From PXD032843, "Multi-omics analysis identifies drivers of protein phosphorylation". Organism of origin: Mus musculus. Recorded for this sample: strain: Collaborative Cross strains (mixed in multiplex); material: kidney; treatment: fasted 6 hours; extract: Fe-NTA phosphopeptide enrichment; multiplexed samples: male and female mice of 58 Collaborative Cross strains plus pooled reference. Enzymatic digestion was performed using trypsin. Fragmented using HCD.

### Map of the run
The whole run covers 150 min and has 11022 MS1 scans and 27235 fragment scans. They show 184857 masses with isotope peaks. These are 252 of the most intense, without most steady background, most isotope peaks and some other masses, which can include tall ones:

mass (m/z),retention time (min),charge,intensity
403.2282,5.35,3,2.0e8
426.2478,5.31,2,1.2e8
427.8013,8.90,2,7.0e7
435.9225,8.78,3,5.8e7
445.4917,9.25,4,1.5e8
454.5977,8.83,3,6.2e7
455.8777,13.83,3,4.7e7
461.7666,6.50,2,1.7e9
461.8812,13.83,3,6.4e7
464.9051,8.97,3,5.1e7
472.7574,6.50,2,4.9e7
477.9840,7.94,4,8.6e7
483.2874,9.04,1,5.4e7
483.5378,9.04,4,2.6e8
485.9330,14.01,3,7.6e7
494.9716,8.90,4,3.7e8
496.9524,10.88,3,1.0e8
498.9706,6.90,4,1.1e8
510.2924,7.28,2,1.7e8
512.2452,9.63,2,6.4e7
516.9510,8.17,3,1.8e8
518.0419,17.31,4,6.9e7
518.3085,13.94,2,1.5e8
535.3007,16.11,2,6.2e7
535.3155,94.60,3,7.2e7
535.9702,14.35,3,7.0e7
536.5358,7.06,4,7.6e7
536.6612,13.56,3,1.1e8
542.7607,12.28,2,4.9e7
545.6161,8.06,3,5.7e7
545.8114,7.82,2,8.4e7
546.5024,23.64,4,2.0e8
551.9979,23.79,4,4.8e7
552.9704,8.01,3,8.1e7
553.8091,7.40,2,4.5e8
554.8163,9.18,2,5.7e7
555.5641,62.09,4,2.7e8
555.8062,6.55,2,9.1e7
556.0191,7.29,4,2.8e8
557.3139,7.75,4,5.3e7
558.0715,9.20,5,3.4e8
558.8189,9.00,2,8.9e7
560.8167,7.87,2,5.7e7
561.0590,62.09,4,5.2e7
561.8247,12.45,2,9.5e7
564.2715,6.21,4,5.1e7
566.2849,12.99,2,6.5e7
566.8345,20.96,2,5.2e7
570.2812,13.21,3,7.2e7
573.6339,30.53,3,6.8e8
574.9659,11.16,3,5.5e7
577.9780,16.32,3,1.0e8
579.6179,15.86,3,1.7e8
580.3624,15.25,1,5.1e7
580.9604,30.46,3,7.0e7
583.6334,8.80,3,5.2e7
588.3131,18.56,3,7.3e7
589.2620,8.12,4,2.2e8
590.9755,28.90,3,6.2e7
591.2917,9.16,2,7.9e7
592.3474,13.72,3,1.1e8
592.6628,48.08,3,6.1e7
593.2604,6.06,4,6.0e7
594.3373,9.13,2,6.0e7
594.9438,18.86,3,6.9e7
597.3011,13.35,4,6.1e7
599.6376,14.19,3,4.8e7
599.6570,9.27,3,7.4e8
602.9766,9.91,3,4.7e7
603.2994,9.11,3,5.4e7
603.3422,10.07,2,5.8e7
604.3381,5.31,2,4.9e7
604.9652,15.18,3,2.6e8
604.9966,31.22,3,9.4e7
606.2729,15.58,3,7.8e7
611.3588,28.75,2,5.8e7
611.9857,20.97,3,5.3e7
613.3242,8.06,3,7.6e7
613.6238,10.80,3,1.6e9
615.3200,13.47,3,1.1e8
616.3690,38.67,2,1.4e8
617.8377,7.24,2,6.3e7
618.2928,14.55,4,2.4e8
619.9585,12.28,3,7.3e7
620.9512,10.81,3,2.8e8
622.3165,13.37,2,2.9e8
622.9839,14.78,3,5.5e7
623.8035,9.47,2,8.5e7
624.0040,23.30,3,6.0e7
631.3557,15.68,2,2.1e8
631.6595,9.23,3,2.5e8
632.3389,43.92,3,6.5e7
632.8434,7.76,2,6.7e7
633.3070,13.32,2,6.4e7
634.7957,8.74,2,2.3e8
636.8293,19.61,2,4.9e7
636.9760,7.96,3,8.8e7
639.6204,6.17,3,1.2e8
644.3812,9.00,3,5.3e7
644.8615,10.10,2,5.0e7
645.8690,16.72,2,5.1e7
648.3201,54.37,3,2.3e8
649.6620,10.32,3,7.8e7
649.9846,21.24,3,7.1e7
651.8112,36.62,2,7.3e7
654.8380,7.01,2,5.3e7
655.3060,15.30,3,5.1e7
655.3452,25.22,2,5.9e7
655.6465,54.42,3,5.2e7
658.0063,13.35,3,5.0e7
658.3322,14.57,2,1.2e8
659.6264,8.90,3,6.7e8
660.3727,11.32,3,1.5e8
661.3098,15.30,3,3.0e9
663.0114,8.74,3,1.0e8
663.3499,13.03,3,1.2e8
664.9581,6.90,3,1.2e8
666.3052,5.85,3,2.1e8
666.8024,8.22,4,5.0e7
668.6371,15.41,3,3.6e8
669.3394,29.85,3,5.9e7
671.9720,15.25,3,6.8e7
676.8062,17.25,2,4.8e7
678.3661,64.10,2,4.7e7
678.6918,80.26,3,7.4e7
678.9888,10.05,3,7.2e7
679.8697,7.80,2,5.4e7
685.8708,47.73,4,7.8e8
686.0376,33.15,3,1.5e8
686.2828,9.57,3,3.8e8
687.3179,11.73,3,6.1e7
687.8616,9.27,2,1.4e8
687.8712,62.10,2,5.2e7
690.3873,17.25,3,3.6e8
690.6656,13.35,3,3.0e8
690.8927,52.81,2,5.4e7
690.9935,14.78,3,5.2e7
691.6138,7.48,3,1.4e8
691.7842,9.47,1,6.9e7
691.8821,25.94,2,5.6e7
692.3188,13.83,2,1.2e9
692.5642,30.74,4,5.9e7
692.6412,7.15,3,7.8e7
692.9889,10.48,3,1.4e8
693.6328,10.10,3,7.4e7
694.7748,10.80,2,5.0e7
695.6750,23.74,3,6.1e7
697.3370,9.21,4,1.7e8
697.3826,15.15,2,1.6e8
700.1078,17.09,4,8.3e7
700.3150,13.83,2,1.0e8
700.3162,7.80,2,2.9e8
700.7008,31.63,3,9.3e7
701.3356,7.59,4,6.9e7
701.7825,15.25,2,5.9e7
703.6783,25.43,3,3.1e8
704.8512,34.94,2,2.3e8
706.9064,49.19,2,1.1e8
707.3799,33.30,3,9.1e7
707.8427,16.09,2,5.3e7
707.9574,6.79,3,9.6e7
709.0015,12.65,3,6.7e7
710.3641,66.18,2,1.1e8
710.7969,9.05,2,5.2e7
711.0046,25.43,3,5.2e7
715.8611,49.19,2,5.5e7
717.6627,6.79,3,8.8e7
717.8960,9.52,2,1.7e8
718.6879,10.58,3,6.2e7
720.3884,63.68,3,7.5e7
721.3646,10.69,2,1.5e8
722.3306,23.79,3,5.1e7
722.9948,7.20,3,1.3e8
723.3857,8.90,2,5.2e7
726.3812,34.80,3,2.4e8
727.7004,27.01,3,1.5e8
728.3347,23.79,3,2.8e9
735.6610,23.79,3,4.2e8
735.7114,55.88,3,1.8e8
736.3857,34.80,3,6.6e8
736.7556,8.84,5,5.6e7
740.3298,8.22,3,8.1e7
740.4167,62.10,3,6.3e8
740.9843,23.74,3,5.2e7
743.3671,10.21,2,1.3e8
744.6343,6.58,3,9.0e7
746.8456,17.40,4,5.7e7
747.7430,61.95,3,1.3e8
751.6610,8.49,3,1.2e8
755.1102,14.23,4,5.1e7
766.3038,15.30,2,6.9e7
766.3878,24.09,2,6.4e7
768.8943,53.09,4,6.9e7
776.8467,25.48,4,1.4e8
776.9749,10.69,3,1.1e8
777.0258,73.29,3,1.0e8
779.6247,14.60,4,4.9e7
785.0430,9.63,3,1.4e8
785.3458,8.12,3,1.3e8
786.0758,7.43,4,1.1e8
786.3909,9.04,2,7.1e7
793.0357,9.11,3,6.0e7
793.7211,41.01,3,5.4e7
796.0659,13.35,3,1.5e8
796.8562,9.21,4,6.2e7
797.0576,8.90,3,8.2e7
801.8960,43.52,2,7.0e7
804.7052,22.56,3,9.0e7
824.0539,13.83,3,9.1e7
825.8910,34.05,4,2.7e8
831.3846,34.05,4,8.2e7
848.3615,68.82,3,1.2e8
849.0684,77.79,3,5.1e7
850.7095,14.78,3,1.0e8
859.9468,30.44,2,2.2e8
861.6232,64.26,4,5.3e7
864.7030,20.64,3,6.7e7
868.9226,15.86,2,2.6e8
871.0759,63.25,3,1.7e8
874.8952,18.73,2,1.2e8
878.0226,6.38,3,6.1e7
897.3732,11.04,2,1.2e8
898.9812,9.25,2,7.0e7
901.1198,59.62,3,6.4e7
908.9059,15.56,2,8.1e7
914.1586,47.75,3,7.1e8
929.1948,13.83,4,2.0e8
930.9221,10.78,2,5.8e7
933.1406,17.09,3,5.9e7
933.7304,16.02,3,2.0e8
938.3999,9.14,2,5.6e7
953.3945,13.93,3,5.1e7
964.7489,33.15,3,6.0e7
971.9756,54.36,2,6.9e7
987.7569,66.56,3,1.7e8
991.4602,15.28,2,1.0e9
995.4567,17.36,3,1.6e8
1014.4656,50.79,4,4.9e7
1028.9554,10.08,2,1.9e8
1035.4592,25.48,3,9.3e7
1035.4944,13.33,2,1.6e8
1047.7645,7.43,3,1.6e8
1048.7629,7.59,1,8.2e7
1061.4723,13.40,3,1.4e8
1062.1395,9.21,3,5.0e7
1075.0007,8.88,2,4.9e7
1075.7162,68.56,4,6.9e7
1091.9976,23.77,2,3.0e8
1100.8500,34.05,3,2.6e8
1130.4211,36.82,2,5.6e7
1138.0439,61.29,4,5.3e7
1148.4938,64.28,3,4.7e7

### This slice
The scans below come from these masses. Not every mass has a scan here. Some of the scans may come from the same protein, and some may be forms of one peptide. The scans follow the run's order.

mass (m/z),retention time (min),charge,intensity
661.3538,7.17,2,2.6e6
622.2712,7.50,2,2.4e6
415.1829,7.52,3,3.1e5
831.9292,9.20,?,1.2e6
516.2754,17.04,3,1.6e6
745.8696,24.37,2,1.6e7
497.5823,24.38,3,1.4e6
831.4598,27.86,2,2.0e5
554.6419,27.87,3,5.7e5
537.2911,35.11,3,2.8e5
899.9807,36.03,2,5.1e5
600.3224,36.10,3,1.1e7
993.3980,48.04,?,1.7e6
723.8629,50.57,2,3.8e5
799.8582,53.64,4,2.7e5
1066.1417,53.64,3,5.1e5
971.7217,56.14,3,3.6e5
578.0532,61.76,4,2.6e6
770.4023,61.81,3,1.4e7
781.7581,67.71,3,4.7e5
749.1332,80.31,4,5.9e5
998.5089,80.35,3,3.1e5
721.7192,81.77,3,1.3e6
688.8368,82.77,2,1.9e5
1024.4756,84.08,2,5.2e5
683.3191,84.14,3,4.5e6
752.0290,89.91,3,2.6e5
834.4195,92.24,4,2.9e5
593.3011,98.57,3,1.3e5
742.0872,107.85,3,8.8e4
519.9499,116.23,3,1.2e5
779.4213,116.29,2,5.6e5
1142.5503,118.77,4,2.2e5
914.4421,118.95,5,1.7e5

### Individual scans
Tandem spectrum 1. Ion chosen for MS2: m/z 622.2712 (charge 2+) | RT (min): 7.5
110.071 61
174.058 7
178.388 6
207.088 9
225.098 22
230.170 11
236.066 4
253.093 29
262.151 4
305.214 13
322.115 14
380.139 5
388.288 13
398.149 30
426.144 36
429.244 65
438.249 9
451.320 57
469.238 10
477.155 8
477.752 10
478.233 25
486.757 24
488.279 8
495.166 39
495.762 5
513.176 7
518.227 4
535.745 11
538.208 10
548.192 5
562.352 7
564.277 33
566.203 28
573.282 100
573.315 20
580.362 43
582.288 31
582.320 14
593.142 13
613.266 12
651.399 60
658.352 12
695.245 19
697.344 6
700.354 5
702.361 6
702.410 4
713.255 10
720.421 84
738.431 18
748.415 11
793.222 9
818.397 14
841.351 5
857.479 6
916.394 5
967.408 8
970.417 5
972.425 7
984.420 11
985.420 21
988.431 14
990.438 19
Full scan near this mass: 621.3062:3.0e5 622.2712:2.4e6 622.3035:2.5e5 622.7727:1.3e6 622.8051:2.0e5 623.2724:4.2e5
Candidates:
* [Acetyl]-MDHS[Phospho]AEK[TMTpro]	95%
From: Organic solute transporter subunit beta (Slc51b, Q80WK2)
Fragment ions:
110.071,immonium H
174.058,b1
225.098,internal DH-CO
253.093,internal DH
305.214,cleaved tag
398.149,a3
426.144,b3
429.244,y5-H3PO4++
451.320,y1
478.233,y5++
486.757,y6-H3PO4++
495.166,b4-H3PO4
535.745,y6++
562.352,y2-H2O
566.203,b5-H3PO4
573.282,prec-H3PO4++
580.362,y2
593.142,b4
613.266,prec-H2O++
651.399,y3
695.245,b6-H3PO4
720.421,y4-H3PO4
793.222,b6
818.397,y4
857.479,y5-H3PO4

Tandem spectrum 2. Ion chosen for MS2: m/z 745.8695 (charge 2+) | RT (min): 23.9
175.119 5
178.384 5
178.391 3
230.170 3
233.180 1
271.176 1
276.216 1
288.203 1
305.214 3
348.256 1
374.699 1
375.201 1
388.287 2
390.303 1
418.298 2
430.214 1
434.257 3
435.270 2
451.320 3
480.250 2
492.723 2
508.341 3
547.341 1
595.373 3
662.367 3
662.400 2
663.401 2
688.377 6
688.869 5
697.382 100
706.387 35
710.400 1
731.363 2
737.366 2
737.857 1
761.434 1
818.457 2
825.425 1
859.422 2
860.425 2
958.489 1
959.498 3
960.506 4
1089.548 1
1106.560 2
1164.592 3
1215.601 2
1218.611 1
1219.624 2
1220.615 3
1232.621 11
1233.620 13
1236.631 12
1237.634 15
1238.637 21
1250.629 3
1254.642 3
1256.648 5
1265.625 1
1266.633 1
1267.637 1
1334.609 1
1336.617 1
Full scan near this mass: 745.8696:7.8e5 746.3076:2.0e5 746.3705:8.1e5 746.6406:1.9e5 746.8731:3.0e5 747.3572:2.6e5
Candidates:
* [TMTpro]-ENNS[Phospho]QVFLR	90%
From: Organic solute transporter subunit beta (Slc51b, Q80WK2)
Fragment ions:
175.119,y1
271.176,y2-NH3
288.203,y2
305.214,cleaved tag
434.257,b1
435.270,y3
662.400,y5
731.363,b4-H3PO4
859.422,b5-H3PO4
958.489,b6-H3PO4
959.498,y8-H3PO4
960.506,y8-H3PO4 isotope

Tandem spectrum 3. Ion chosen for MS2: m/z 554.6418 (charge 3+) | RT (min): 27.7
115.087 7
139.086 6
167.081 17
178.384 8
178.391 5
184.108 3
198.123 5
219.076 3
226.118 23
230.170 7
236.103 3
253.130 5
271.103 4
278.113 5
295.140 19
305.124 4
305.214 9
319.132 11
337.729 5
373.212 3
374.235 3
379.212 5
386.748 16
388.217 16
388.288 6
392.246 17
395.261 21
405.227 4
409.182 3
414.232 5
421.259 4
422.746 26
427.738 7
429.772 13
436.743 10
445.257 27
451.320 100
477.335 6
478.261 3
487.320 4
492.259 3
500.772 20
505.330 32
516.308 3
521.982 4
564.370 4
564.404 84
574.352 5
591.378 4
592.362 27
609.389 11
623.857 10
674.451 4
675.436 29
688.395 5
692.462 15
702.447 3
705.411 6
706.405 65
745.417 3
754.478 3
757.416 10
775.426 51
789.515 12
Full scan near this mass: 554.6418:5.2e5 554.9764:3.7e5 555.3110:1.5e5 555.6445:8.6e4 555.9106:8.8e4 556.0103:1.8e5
Candidates:
* [TMTpro]-SLSNS[Phospho]PQLK[TMTpro]	99%
From: FYVE, RhoGEF and PH domain-containing protein 5 (Fgd5, Q80UZ0)
Fragment ions:
198.123,internal PQ-CO
226.118,internal PQ
305.214,cleaved tag
386.748,y4-NH3++
392.246,b1
395.261,y4++
429.772,y5-H3PO4++
451.320,y1
477.335,a2
487.320,b2-H2O
505.330,b2
521.982,prec-H3PO4+++
564.370,a3
564.404,y2
574.352,b3-H2O
592.362,b3
674.451,y3-H2O
675.436,y3-NH3
688.395,b4-H2O
692.462,y3
706.405,b4
775.426,b5-H3PO4
789.515,y4

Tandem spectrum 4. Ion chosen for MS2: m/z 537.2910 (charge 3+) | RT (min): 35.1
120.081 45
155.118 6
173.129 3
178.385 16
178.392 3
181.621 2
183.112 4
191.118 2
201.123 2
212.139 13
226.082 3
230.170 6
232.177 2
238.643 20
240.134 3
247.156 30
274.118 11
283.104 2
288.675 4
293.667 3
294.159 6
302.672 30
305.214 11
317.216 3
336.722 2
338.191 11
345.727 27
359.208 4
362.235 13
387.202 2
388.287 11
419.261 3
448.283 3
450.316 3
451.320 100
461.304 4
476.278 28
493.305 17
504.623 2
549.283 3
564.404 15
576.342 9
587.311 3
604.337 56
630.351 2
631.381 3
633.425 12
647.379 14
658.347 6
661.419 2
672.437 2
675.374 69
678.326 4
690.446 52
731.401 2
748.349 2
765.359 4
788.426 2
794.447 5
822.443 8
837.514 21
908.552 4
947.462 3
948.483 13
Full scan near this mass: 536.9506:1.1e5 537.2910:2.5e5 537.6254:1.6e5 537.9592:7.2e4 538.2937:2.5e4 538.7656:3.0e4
Candidates:
* [TMTpro]-GNQAFGS[Phospho]LK[TMTpro]	99%
From: Sciellin (Scel, Q9EQG3)
Fragment ions:
120.081,immonium F
305.214,cleaved tag
317.216,y3-H3PO4++
345.727,y4-H3PO4++
362.235,b1
419.261,y5-H3PO4++
448.283,a2
451.320,y1
476.278,b2
564.404,y2
576.342,a3
587.311,b3-NH3
604.337,b3
633.425,y3-H3PO4
647.379,a4
658.347,b4-NH3
675.374,b4
690.446,y4-H3PO4
731.401,y3
788.426,y4
794.447,a5
822.443,b5
837.514,y5-H3PO4
908.552,y6-H3PO4
948.483,b7-H3PO4

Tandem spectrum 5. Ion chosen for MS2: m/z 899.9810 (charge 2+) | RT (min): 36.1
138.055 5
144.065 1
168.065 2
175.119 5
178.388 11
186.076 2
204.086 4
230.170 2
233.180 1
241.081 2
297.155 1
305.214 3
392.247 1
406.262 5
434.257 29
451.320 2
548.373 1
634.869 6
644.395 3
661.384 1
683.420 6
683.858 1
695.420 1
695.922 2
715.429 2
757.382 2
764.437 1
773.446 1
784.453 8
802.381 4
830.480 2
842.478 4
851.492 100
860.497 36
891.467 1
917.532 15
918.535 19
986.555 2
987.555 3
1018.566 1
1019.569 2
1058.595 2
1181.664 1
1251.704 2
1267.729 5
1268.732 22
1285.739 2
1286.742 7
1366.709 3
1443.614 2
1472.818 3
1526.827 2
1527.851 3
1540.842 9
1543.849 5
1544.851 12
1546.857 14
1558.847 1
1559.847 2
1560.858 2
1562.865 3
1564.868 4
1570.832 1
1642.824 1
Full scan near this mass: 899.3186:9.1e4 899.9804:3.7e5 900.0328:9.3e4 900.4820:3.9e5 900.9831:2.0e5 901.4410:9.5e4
Candidates:
* [TMTpro]-EPLAS[Phospho]PHPAQLVR	99%
From: a variant or close relative of Apoptotic chromatin condensation inducer in the nucleus (Acin1, Q9JIX8)
Fragment ions:
175.119,y1
297.155,internal PAQ
305.214,cleaved tag
406.262,a1
434.257,b1
644.395,b3
683.420,y6
715.429,b4
784.453,b5-H3PO4
891.467,prec-NH3++
917.532,y8
986.555,y9-H3PO4
1018.566,b7-H3PO4
1267.729,y12-H3PO4

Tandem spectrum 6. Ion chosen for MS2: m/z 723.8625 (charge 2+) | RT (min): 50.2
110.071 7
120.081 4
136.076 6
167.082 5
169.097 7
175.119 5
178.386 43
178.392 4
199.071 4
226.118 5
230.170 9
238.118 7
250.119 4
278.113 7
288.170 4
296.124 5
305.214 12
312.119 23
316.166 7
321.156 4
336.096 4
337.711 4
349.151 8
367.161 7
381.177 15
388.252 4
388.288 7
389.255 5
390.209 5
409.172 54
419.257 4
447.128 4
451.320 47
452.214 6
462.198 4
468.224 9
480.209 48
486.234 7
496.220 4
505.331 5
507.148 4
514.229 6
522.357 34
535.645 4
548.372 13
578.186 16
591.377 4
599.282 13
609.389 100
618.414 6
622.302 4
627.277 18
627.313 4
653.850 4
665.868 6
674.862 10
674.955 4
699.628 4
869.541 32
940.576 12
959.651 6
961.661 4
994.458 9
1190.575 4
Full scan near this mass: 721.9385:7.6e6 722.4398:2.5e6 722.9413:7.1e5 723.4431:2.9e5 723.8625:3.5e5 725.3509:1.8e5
Candidates:
* [Acetyl]-AES[Phospho]PAFLSAK[TMTpro]	90%
From: Damage-control phosphatase ARMT1 (Armt1, A6H630)
Fragment ions:
120.081,immonium F
169.097,internal PA
305.214,cleaved tag
312.119,b3-H3PO4
316.166,internal PAF
336.096,internal S[Phospho]PA
409.172,b4-H3PO4
451.320,y1
480.209,b5-H3PO4
505.331,y2-NH3
507.148,b4
522.357,y2
578.186,b5
591.377,y3-H2O
609.389,y3
627.277,b6-H3PO4
869.541,y5
940.576,y6

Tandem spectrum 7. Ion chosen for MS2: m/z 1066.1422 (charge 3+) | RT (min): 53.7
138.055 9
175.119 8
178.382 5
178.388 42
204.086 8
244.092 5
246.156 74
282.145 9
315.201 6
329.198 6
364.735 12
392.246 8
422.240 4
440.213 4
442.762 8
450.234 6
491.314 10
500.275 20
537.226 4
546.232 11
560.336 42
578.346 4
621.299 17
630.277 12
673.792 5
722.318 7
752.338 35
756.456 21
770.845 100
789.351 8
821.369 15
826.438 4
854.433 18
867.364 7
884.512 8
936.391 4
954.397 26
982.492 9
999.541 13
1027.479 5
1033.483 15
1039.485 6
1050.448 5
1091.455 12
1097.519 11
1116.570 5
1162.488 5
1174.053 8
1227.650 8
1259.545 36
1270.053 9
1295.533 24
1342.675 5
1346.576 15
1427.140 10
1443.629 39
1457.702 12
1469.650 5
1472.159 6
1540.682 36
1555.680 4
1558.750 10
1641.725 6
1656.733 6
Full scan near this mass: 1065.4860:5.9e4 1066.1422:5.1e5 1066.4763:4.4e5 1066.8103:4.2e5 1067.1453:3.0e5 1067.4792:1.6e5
Candidates:
* [TMTpro]-SVS[Phospho]PVQDLDDDTPPSPAHSDMPYDAR	99%
From: Forkhead box protein N3 (Foxn3, Q499D0)
Fragment ions:
175.119,y1
244.092,internal QD
246.156,y2
282.145,internal PPS
392.246,b1
440.213,internal PVQD
450.234,internal PPSPA
491.314,b2
537.226,y9-H2O++
546.232,y9++
560.336,b3-H3PO4
621.299,y5
630.277,y11++
673.792,y12++
722.318,y13++
752.338,y6
756.456,b5-H3PO4
770.845,y14++
821.369,y15++
826.438,a5
854.433,b5
867.364,y7
884.512,b6-H3PO4
936.391,y17++
954.397,y8
982.492,b6
999.541,b7-H3PO4
1033.483,prec-H3PO4+++
1050.448,y19++
1091.455,y9
1097.519,b7
1162.488,y10
1174.053,b20-H3PO4++
1227.650,b9-H3PO4
1259.545,y11
1270.053,y23++
1342.675,b10-H3PO4
1346.576,y12
1427.140,b24-H3PO4++
1443.629,y13
1457.702,b11-H3PO4
1540.682,y14
1555.680,b11
1558.750,b12-H3PO4
1641.725,y15
1656.733,b12

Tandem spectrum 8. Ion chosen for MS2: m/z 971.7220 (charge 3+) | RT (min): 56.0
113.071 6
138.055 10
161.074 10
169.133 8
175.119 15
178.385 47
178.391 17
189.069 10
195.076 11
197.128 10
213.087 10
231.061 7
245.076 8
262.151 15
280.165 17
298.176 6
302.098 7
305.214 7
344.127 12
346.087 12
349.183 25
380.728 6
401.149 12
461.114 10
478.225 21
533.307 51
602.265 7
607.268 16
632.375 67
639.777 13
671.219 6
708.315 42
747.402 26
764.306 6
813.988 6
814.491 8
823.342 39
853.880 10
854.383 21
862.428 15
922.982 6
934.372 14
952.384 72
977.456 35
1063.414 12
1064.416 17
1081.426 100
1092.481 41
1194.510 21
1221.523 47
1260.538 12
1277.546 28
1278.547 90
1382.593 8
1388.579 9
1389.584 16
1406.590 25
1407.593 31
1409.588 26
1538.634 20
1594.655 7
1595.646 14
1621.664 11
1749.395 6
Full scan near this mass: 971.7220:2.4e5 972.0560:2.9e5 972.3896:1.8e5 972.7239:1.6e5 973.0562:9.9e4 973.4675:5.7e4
Candidates:
* [TMTpro]-PMVDDDDEGMET[Phospho]LEEDTEESSR	99%
From: Partitioning defective 3 homolog (Pard3, Q99NH2)
Fragment ions:
161.074,internal GM-CO
175.119,y1
189.069,internal GM
231.061,internal DD
245.076,internal DE
262.151,y2
302.098,internal DEG
305.214,cleaved tag
346.087,internal DDD
349.183,y3
461.114,internal DDDD
478.225,y4
533.307,b2
607.268,y5
632.375,b3
708.315,y6
747.402,b4
823.342,y7
862.428,b5
934.372,y8-H2O
952.384,y8
977.456,b6
1063.414,y9-H2O
1081.426,y9
1092.481,b7
1194.510,y10
1221.523,b8
1260.538,b9-H2O
1277.546,y11-H3PO4
1278.547,b9
1406.590,y12-H3PO4
1407.593,y12-H3PO4 isotope
1409.588,b10
1538.634,b11
1594.655,y14-H3PO4
1621.664,b12-H3PO4

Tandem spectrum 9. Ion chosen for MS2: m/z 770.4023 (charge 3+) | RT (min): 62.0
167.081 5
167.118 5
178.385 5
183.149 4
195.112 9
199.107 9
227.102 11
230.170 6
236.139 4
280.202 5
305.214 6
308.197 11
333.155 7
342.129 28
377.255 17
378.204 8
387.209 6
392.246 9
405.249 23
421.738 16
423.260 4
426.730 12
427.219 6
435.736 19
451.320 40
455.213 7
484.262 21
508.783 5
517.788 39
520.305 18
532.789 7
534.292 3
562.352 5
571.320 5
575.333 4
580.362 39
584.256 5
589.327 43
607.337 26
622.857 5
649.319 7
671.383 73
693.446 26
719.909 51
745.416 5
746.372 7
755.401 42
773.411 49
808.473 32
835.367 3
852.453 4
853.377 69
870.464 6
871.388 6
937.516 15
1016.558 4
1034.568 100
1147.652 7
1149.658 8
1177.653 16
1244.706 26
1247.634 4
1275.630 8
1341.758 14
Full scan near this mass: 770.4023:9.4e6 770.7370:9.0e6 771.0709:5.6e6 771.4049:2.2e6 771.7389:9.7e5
Candidates:
* [TMTpro]-SQS[Phospho]PSPPPLPEDLEK[TMTpro]	95%
From: Apoptotic chromatin condensation inducer in the nucleus (Acin1, Q9JIX8)
Fragment ions:
167.118,internal PP-CO
195.112,internal PP
199.107,internal PE-CO
227.102,internal PE
305.214,cleaved tag
308.197,internal PPL
342.129,internal PED
392.246,b1
405.249,internal PPPL
451.320,y1
455.213,internal LPED
508.783,y6-H2O++
517.788,y6++
520.305,b2
534.292,internal PPLPE
562.352,y2-H2O
580.362,y2
584.256,internal PEDLE
589.327,b3-H3PO4
622.857,y8++
649.319,internal PPLPED
671.383,y9++
693.446,y3
719.909,y10++
773.411,b5-H3PO4
808.473,y4
853.377,b5-H2O
870.464,b6-H3PO4
871.388,b5
937.516,y5
1016.558,y6-H2O
1034.568,y6
1147.652,y7
1177.653,b9-H3PO4
1244.706,y8
1247.634,a9
1275.630,b9
1341.758,y9

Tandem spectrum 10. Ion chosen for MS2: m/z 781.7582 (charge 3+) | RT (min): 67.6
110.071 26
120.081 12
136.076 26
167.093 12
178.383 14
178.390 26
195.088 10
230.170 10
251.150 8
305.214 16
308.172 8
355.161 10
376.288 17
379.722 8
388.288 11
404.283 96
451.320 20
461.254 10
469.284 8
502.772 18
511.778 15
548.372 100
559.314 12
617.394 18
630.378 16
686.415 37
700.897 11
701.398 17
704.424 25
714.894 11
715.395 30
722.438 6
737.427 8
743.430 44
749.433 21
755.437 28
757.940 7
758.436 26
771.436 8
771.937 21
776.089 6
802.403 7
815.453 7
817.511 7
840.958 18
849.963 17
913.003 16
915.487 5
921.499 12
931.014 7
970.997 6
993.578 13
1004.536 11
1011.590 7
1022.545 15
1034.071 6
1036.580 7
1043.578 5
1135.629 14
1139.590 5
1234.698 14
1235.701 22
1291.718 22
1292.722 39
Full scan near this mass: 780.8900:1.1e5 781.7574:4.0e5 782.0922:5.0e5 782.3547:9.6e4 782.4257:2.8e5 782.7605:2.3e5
Candidates:
* [TMTpro]-VPEQYTLVGHLSS[Phospho]PK[TMTpro]	98%
From: Rho GTPase-activating protein 6 (Arhgap6, O54834)
Fragment ions:
110.071,immonium H
136.076,immonium Y
167.093,internal GH-CO
195.088,internal GH
251.150,internal HL
305.214,cleaved tag
308.172,internal GHL
355.161,internal PEQ
376.288,a1
404.283,b1
451.320,y1
548.372,y2
617.394,y3-H3PO4
630.378,b3
704.424,y4-H3PO4
714.894,b10++
758.436,b4
771.436,b11++
776.089,prec-NH3+++
802.403,y4
817.511,y5-H3PO4
915.487,y5
921.499,b5
1004.536,b6-H2O
1011.590,y7-H3PO4
1022.545,b6
1135.629,b7
1234.698,b8
1291.718,b9

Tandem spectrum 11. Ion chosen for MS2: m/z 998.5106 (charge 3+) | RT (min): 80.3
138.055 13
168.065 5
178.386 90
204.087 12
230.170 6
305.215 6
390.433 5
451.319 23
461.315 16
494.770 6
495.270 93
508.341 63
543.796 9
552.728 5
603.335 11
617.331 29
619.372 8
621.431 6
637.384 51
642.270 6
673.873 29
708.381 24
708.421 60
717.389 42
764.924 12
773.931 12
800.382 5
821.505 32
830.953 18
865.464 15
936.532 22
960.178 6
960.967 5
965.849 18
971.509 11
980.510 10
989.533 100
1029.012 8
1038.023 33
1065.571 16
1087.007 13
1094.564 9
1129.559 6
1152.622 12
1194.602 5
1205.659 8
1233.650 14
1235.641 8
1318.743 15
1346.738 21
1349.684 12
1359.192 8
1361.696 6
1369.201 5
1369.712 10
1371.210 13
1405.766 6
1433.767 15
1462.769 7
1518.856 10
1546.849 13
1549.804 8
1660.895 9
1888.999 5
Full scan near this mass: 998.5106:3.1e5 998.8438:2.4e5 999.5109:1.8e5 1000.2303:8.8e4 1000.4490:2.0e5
Candidates:
* [TMTpro]-RPAASSDPFLSLNS[Phospho]TEDLAEGK[TMTpro]	90%
* [TMTpro]-RPAASSDPFLSLNST[Phospho]EDLAEGK[TMTpro]	10%
From: Rho GTPase-activating protein 6 (Arhgap6, O54834)
Fragment ions for the first candidate:
305.215,cleaved tag
451.319,y1
461.315,b1
495.270,b7++
508.341,y2
543.796,b8++
617.331,b9++
619.372,y3-H2O
637.384,y3
673.873,b10++
708.381,b11-H2O++
708.421,y4
717.389,b11++
764.924,b12-H2O++
773.931,b12++
821.505,y5
830.953,b13++
865.464,b14-H3PO4++
936.532,y6
965.849,prec-H3PO4+++
980.510,b16-H3PO4++
989.533,b7
1038.023,b17-H3PO4++
1065.571,y7
1087.007,b17++
1094.564,b18-H3PO4++
1194.602,b20-H3PO4++
1205.659,a9
1233.650,b9
1235.641,y9-H3PO4
1318.743,a10
1346.738,b10
1349.684,y10-H3PO4
1405.766,a11
1433.767,b11
1462.769,y11-H3PO4
1518.856,a12
1546.849,b12
1549.804,y12-H3PO4
1660.895,b13

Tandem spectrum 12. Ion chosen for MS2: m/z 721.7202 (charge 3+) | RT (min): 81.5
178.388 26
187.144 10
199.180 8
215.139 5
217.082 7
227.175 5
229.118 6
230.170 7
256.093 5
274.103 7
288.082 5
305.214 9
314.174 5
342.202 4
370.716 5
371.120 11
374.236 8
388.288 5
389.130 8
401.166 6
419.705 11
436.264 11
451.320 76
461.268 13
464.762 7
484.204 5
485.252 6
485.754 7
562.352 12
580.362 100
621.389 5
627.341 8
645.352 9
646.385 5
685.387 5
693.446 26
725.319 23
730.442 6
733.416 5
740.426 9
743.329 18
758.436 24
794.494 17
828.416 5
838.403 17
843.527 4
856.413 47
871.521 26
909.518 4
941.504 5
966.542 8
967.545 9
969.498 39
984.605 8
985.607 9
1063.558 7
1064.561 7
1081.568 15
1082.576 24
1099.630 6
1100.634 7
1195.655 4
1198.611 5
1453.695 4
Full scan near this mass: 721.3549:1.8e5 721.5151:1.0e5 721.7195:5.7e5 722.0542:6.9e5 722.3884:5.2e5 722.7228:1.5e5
Candidates:
* [TMTpro]-SS[Phospho]PSLLIDGDTLEK[TMTpro]	65%
* [TMTpro]-S[Phospho]SPSLLIDGDTLEK[TMTpro]	35%
From: FYVE, RhoGEF and PH domain-containing protein 5 (Fgd5, Q80UZ0)
Fragment ions for the first candidate:
187.144,internal TL-CO
199.180,internal LL-CO
215.139,internal TL
217.082,internal DT
227.175,internal LL
229.118,internal ID
256.093,internal GDT-H2O
274.103,internal GDT
288.082,internal DGD
305.214,cleaved tag
342.202,internal LID
389.130,internal DGDT
401.166,internal IDGD
451.320,y1
461.268,b2-H3PO4
562.352,y2-H2O
580.362,y2
645.352,b4-H3PO4
693.446,y3
725.319,b4-H2O
743.329,b4
758.436,b5-H3PO4
794.494,y4
828.416,a5
838.403,b5-H2O
856.413,b5
871.521,b6-H3PO4
909.518,y5
941.504,a6
966.542,y6
967.545,y6 isotope
969.498,b6
984.605,b7-H3PO4
985.607,b7-H3PO4 isotope
1063.558,y7-H2O
1064.561,b7-H2O
1081.568,y7
1082.576,b7
1099.630,b8-H3PO4
1100.634,b8-H3PO4 isotope

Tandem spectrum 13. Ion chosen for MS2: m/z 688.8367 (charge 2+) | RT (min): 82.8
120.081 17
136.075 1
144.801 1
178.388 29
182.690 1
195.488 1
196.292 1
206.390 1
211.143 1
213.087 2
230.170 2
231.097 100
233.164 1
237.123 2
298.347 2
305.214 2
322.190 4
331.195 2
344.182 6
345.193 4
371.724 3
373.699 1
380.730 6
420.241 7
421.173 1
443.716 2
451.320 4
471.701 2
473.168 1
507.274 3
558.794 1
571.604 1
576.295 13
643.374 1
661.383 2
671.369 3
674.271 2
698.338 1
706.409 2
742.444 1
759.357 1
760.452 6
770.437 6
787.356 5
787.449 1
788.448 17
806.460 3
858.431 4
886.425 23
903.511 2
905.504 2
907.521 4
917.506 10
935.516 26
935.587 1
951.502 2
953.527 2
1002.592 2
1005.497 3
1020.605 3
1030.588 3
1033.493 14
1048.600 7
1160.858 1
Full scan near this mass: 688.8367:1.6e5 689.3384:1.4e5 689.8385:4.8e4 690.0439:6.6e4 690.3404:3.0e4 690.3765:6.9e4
Candidates:
* [TMTpro]-DSS[Phospho]LVFLPD	95%
From: Organic solute transporter subunit beta (Slc51b, Q80WK2)
Fragment ions:
120.081,immonium F
211.143,internal LP
213.087,y2-H2O
231.097,y2
305.214,cleaved tag
344.182,y3
420.241,b1
507.274,b2
576.295,b3-H3PO4
674.271,b3
759.357,a4
787.356,b4
788.448,b5-H3PO4
858.431,a5
886.425,b5
935.516,b6-H3PO4
1005.497,a6
1033.493,b6
1048.600,b7-H3PO4

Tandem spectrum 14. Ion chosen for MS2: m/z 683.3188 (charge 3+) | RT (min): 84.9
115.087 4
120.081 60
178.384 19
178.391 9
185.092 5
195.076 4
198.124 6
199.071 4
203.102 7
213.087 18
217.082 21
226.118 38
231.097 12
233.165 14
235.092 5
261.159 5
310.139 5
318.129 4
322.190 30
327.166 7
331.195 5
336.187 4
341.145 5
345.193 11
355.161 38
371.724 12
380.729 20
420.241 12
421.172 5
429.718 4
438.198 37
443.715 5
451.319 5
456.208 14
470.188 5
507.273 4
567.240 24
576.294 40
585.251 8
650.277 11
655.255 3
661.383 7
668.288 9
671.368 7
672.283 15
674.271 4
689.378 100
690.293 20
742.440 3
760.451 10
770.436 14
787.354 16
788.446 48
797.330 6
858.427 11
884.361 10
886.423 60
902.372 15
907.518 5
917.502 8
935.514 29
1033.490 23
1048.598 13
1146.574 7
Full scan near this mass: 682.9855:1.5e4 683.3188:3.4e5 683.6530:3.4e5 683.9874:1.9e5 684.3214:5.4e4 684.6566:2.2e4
Against scan 13, the neutral mass is about 671.28 Da heavier. Recurring here: scan 13's b1, b2, b3, b4, b5 and b6. Moved by the same mass: that scan's y2 to 902.372 (y8 here).
Candidates:
* [TMTpro]-DSS[Phospho]LVFLPDPQETES	95%
* [TMTpro]-DS[Phospho]SLVFLPDPQETES	5%
From: Organic solute transporter subunit beta (Slc51b, Q80WK2)
Fragment ions for the first candidate:
120.081,immonium F
185.092,internal PD-CO
198.124,internal PQ-CO
203.102,internal ET-CO
213.087,internal PD
217.082,y2-H2O
226.118,internal PQ
231.097,internal ET
233.165,internal FL-CO
235.092,y2
261.159,internal FL
310.139,internal PDP
318.129,y3-H2O
341.145,internal DPQ
355.161,internal PQE
420.241,b1
438.198,internal PDPQ
456.208,internal PQET
470.188,internal DPQE
507.273,b2
567.240,internal PDPQE
576.294,b3-H3PO4
585.251,internal PQETE
668.288,internal PDPQET
672.283,y6-H2O
674.271,b3
689.378,b4-H3PO4
690.293,y6
787.354,b4
788.446,b5-H3PO4
858.427,a5
884.361,y8-H2O
886.423,b5
902.372,y8
935.514,b6-H3PO4
1033.490,b6
1048.598,b7-H3PO4
1146.574,b7

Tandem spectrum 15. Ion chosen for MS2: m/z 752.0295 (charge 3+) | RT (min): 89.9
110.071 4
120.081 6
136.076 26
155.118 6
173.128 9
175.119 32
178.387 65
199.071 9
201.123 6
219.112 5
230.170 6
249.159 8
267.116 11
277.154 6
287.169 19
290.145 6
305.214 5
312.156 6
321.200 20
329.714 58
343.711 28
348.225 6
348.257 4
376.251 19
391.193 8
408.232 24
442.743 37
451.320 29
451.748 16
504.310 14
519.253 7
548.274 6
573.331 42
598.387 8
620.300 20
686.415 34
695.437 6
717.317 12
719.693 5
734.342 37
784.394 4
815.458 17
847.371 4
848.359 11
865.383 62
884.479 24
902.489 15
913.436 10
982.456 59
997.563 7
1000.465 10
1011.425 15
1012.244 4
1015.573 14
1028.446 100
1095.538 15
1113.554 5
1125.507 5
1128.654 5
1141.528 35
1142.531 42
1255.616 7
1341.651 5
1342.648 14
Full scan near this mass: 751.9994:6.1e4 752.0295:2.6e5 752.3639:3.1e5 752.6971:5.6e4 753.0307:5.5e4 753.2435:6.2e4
Candidates:
* [TMTpro]-AQS[Phospho]LESLIYMNTQTDR	99%
From: Sciellin (Scel, Q9EQG3)
Fragment ions:
136.076,immonium Y
173.128,internal SL-CO
175.119,y1
201.123,internal SL
249.159,internal IY-CO
277.154,internal IY
290.145,y2
305.214,cleaved tag
348.257,a1
376.251,b1
391.193,y3
504.310,b2
519.253,y4
573.331,b3-H3PO4
620.300,y5
686.415,b4-H3PO4
717.317,y6-NH3
734.342,y6
784.394,b4
815.458,b5-H3PO4
847.371,y7-H2O
848.359,y7-NH3
865.383,y7
902.489,b6-H3PO4
913.436,b5
982.456,b6-H2O
1000.465,b6
1011.425,y8-NH3
1015.573,b7-H3PO4
1028.446,y8
1095.538,b7-H2O
1113.554,b7
1128.654,b8-H3PO4
1141.528,y9
1142.531,y9 isotope
1341.651,y11

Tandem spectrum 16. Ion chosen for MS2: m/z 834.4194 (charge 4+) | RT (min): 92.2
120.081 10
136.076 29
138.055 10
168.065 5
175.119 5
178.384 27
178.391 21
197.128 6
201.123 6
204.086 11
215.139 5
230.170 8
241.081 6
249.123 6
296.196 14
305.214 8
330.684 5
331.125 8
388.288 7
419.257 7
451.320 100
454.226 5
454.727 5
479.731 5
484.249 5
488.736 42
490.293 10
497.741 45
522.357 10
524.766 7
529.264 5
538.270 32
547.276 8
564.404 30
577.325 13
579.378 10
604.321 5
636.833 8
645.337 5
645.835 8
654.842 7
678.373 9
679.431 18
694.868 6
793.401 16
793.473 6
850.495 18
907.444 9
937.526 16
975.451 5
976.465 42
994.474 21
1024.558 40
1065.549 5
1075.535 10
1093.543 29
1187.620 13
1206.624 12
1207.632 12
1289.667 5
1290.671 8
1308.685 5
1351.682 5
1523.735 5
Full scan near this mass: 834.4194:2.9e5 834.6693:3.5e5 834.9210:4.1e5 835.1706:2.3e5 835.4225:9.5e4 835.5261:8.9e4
Candidates:
* [TMTpro]-NASTDNSVITVFTGTGDYYSSGNDLK[TMTpro]	99%
From: Enoyl-CoA delta isomerase 3, peroxisomal (Eci3, Q78JN3)
Fragment ions:
120.081,immonium F
136.076,immonium Y
197.128,internal IT-H2O
201.123,internal TV
215.139,internal IT
249.123,internal FT
305.214,cleaved tag
331.125,internal TDN
419.257,b1
451.320,y1
490.293,b2
564.404,y2
577.325,b3
678.373,b4
679.431,y3
793.401,b5
793.473,y4
850.495,y5
907.444,b6
937.526,y6
976.465,b7-H2O
994.474,b7
1024.558,y7
1065.549,a8
1075.535,b8-H2O
1093.543,b8
1187.620,y8
1206.624,b9
1207.632,b9 isotope
1289.667,b10-H2O
1290.671,b10-H2O isotope

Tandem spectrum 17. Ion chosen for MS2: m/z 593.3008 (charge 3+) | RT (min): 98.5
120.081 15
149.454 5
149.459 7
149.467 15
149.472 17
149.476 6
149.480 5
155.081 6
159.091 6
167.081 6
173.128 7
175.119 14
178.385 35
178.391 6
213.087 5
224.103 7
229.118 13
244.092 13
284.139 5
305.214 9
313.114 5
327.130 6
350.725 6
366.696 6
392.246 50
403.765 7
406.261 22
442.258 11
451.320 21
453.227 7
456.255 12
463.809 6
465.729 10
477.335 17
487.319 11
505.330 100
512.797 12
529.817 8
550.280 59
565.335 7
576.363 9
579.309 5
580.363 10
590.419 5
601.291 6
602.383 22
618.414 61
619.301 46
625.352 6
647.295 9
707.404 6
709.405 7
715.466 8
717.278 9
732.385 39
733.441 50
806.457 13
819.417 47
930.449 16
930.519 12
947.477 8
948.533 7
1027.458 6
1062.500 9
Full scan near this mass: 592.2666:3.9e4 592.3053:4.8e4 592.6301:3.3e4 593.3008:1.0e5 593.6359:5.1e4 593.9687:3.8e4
Candidates:
* [TMTpro]-SILDQSIS[Phospho]PFMR	99%
From: Sulfotransferase 1C2 (Sult1c2, Q9D939)
Fragment ions:
120.081,immonium F
175.119,y1
229.118,internal LD
244.092,internal DQ
305.214,cleaved tag
366.696,y6-H3PO4++
392.246,b1
453.227,y3
477.335,a2
487.319,b2-H2O
505.330,b2
550.280,y4
590.419,a3
618.414,b3
619.301,y5-H3PO4
717.278,y5
732.385,y6-H3PO4
733.441,b4
819.417,y7-H3PO4
930.519,b6-H2O
947.477,y8-H3PO4
948.533,b6
1062.500,y9-H3PO4

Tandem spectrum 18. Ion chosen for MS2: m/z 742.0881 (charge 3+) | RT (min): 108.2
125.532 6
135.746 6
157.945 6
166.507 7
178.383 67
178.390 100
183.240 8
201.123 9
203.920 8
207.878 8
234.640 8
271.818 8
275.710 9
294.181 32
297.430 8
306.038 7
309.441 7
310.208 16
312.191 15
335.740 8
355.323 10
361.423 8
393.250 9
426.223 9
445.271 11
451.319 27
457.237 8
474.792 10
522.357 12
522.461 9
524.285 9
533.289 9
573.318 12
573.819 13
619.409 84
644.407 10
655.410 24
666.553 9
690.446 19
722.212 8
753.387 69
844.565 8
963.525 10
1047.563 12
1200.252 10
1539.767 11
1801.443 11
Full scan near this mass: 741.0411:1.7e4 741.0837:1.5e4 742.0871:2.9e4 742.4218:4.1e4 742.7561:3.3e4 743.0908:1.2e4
Candidates:
* [TMTpro]-S[Phospho]APLPLTVEELAPAK[TMTpro]	99%
From: a variant or close relative of Apoptotic chromatin condensation inducer in the nucleus (Acin1, Q9JIX8)
Fragment ions:
294.181,internal PLT-H2O
310.208,y3++
312.191,internal PLT
445.271,b2-H3PO4
451.319,y1
522.357,y2
619.409,y3
655.410,b4-H3PO4
690.446,y4
753.387,b4
963.525,b6

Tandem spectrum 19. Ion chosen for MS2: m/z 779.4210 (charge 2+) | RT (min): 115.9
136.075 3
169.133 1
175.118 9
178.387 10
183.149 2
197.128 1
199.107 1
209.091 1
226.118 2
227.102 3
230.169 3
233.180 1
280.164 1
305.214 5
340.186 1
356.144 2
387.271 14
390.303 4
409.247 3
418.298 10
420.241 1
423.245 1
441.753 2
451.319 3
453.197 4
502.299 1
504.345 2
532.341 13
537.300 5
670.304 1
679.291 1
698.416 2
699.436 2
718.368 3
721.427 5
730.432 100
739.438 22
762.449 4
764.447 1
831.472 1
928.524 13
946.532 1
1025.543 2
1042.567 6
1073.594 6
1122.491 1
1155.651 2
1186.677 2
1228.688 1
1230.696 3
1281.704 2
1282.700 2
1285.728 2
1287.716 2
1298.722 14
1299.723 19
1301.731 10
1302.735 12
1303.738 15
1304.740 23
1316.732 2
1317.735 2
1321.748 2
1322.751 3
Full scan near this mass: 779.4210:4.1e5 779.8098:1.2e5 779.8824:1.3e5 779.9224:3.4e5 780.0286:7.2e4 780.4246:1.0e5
Candidates:
* [TMTpro]-LNPS[Phospho]FLDLVR	99%
From: Solute carrier family 22 member 2 (Slc22a2, O70577)
Fragment ions:
175.118,y1
305.214,cleaved tag
387.271,y3
390.303,a1
418.298,b1
502.299,y4
504.345,a2
532.341,b2
698.416,b4-H3PO4
730.432,prec-H3PO4++
762.449,y6
831.472,y7-H3PO4
928.524,y8-H3PO4
1042.567,y9-H3PO4
1073.594,b7-H3PO4
1186.677,b8-H3PO4

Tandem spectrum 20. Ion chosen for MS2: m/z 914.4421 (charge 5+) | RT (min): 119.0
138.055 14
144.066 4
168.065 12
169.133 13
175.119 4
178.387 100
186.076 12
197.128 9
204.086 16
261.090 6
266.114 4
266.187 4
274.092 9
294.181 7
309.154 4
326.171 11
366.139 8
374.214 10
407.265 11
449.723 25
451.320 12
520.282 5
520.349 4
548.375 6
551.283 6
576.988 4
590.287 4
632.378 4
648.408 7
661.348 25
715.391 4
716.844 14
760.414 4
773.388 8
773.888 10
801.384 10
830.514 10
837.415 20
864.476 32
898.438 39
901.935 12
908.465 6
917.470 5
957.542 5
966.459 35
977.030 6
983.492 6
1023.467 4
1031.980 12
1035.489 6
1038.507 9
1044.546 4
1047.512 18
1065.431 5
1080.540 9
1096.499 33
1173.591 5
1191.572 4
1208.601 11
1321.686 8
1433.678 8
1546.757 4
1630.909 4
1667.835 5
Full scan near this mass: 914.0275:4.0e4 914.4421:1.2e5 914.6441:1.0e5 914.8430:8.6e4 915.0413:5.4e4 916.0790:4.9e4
Candidates:
* [TMTpro]-EASS[Phospho]PPTHIQLQEEMEPVEGPAPPVLIQLS[Phospho]PPNTDAGAR with an M+1 precursor	75%
* [TMTpro]-EAS[Phospho]SPPTHIQLQEEMEPVEGPAPPVLIQLS[Phospho]PPNTDAGAR with an M+1 precursor	25%
From: Apoptotic chromatin condensation inducer in the nucleus (Acin1, Q9JIX8)
Fragment ions for the first candidate:
169.133,internal PV-CO
175.119,y1
197.128,internal PV
261.090,internal EM
294.181,internal PPV
309.154,internal PPN
326.171,internal EPV
374.214,y4
407.265,internal PPVL
449.723,y9++
520.349,internal PPVLI
551.283,internal PVEGPA
590.287,y6
648.408,internal PPVLIQ
661.348,b4-H3PO4
716.844,b10++
773.388,b11++
773.888,b11++ isotope
801.384,y8
837.415,b12++
864.476,y17-H3PO4++
898.438,y9
901.935,b13++
917.470,b14-H3PO4++
966.459,b14++
977.030,y20-H3PO4++
1023.467,b15-NH3++
1031.980,b15++
1047.512,b16-H3PO4++
1065.431,y10
1080.540,y11-H3PO4
1096.499,b16++
1208.601,y12-H3PO4
1321.686,y13-H3PO4

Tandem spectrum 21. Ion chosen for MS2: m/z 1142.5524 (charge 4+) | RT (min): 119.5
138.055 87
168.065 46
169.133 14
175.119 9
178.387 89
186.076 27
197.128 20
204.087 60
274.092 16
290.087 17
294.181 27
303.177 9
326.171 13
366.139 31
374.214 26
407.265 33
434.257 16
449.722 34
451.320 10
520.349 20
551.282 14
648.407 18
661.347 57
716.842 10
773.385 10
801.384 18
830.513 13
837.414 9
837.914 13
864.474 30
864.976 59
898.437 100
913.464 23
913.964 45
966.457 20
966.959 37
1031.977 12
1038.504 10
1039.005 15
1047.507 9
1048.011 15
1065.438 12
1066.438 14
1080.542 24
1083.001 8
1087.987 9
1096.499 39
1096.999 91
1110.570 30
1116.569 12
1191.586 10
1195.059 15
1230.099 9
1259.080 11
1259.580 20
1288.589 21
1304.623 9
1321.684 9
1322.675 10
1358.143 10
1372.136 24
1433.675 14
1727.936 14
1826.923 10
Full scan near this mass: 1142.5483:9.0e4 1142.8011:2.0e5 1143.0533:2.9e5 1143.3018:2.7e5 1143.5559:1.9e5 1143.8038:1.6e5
Candidates:
* [TMTpro]-EASS[Phospho]PPTHIQLQEEMEPVEGPAPPVLIQLS[Phospho]PPNTDAGAR	65%
* [TMTpro]-EAS[Phospho]SPPTHIQLQEEMEPVEGPAPPVLIQLS[Phospho]PPNTDAGAR	35%
From: Apoptotic chromatin condensation inducer in the nucleus (Acin1, Q9JIX8)
Fragment ions for the first candidate:
175.119,y1
294.181,internal PPV
303.177,y3
326.171,internal EPV
374.214,y4
407.265,internal PPVL
434.257,b1
449.722,y9++
520.349,internal PPVLI
551.282,internal PVEGPA
648.407,internal PPVLIQ
661.347,b4-H3PO4
716.842,b10++
773.385,b11++
801.384,y8
837.414,b12++
837.914,b12++ isotope
864.474,y17-H3PO4++
864.976,y17-H3PO4++ isotope
898.437,y9
913.464,y17++
913.964,y17++ isotope
966.457,b14++
966.959,b14++ isotope
1031.977,b15++
1047.507,b16-H3PO4++
1048.011,b16-H3PO4++ isotope
1065.438,y10
1066.438,y10 isotope
1080.542,y11-H3PO4
1087.987,b16-NH3++
1096.499,b16++
1096.999,b16++ isotope
1259.080,b19++
1259.580,b19++ isotope
1304.623,b9
1321.684,y13-H3PO4
1322.675,y13-H3PO4 isotope
1727.936,y17-H3PO4

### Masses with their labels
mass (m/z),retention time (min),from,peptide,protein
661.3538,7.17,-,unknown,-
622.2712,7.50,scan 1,[Acetyl]-MDHS[Phospho]AEK[TMTpro],Slc51b
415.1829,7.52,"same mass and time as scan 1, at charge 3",[Acetyl]-MDHS[Phospho]AEK[TMTpro],Slc51b
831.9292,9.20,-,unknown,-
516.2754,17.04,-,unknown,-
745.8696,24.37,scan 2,[TMTpro]-ENNS[Phospho]QVFLR,Slc51b
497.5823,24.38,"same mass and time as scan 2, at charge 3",[TMTpro]-ENNS[Phospho]QVFLR,Slc51b
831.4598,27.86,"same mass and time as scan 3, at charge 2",[TMTpro]-SLSNS[Phospho]PQLK[TMTpro],Fgd5
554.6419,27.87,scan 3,[TMTpro]-SLSNS[Phospho]PQLK[TMTpro],Fgd5
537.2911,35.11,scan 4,[TMTpro]-GNQAFGS[Phospho]LK[TMTpro],Scel
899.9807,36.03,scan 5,[TMTpro]-EPLAS[Phospho]PHPAQLVR,a variant or close relative of Acin1
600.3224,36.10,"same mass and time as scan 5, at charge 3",[TMTpro]-EPLAS[Phospho]PHPAQLVR,a variant or close relative of Acin1
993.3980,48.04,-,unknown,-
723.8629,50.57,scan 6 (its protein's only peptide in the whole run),[Acetyl]-AES[Phospho]PAFLSAK[TMTpro],Armt1 (rests on one peptide)
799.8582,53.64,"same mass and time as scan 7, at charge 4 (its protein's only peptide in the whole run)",[TMTpro]-SVS[Phospho]PVQDLDDDTPPSPAHSDMPYDAR,Foxn3 (rests on one peptide)
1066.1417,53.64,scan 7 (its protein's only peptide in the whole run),[TMTpro]-SVS[Phospho]PVQDLDDDTPPSPAHSDMPYDAR,Foxn3 (rests on one peptide)
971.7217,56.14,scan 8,[TMTpro]-PMVDDDDEGMET[Phospho]LEEDTEESSR,Pard3
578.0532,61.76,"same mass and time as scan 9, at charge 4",[TMTpro]-SQS[Phospho]PSPPPLPEDLEK[TMTpro],Acin1
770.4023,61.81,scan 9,[TMTpro]-SQS[Phospho]PSPPPLPEDLEK[TMTpro],Acin1
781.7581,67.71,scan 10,[TMTpro]-VPEQYTLVGHLSS[Phospho]PK[TMTpro],Arhgap6
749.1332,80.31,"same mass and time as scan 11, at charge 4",[TMTpro]-RPAASSDPFLSLNS[Phospho]TEDLAEGK[TMTpro] (site uncertain),Arhgap6
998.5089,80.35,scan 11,[TMTpro]-RPAASSDPFLSLNS[Phospho]TEDLAEGK[TMTpro] (site uncertain),Arhgap6
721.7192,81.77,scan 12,[TMTpro]-SS[Phospho]PSLLIDGDTLEK[TMTpro] (site uncertain),Fgd5
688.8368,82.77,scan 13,[TMTpro]-DSS[Phospho]LVFLPD,Slc51b
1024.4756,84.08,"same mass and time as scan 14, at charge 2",[TMTpro]-DSS[Phospho]LVFLPDPQETES (site uncertain),Slc51b
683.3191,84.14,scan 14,[TMTpro]-DSS[Phospho]LVFLPDPQETES (site uncertain),Slc51b
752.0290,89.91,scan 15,[TMTpro]-AQS[Phospho]LESLIYMNTQTDR,Scel
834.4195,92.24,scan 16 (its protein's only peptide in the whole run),[TMTpro]-NASTDNSVITVFTGTGDYYSSGNDLK[TMTpro],Eci3 (rests on one peptide)
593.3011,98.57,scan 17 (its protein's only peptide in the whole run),[TMTpro]-SILDQSIS[Phospho]PFMR,Sult1c2 (rests on one peptide)
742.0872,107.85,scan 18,[TMTpro]-S[Phospho]APLPLTVEELAPAK[TMTpro],a variant or close relative of Acin1
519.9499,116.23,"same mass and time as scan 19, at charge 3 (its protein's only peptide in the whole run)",[TMTpro]-LNPS[Phospho]FLDLVR,Slc22a2 (rests on one peptide)
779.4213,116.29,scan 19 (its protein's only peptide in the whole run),[TMTpro]-LNPS[Phospho]FLDLVR,Slc22a2 (rests on one peptide)
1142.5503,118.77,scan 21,[TMTpro]-EASS[Phospho]PPTHIQLQEEMEPVEGPAPPVLIQLS[Phospho]PPNTDAGAR (site uncertain),Acin1
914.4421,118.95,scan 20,[TMTpro]-EASS[Phospho]PPTHIQLQEEMEPVEGPAPPVLIQLS[Phospho]PPNTDAGAR with an M+1 precursor (site uncertain),Acin1

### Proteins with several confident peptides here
- Scans 1, 2, 13 and 14: 4 peptides of Organic solute transporter subunit beta (Slc51b, Q80WK2). These scans cover residues 1-7, 85-93 and 114-128 of its 128 residues.
- Scans 3 and 12: 2 peptides of FYVE, RhoGEF and PH domain-containing protein 5 (Fgd5, Q80UZ0). These scans cover residues 387-400 and 455-463 of its 1219 residues.
- Scans 4 and 15: 2 peptides of Sciellin (Scel, Q9EQG3). These scans cover residues 262-277 and 281-289 of its 652 residues.
- Scans 5, 9, 18, 20 and 21: 4 peptides of Apoptotic chromatin condensation inducer in the nucleus (Acin1, Q9JIX8) or of its close relatives.
- Scans 10 and 11: 2 peptides of Rho GTPase-activating protein 6 (Arhgap6, O54834). These scans cover residues 701-715 and 837-858 of its 987 residues.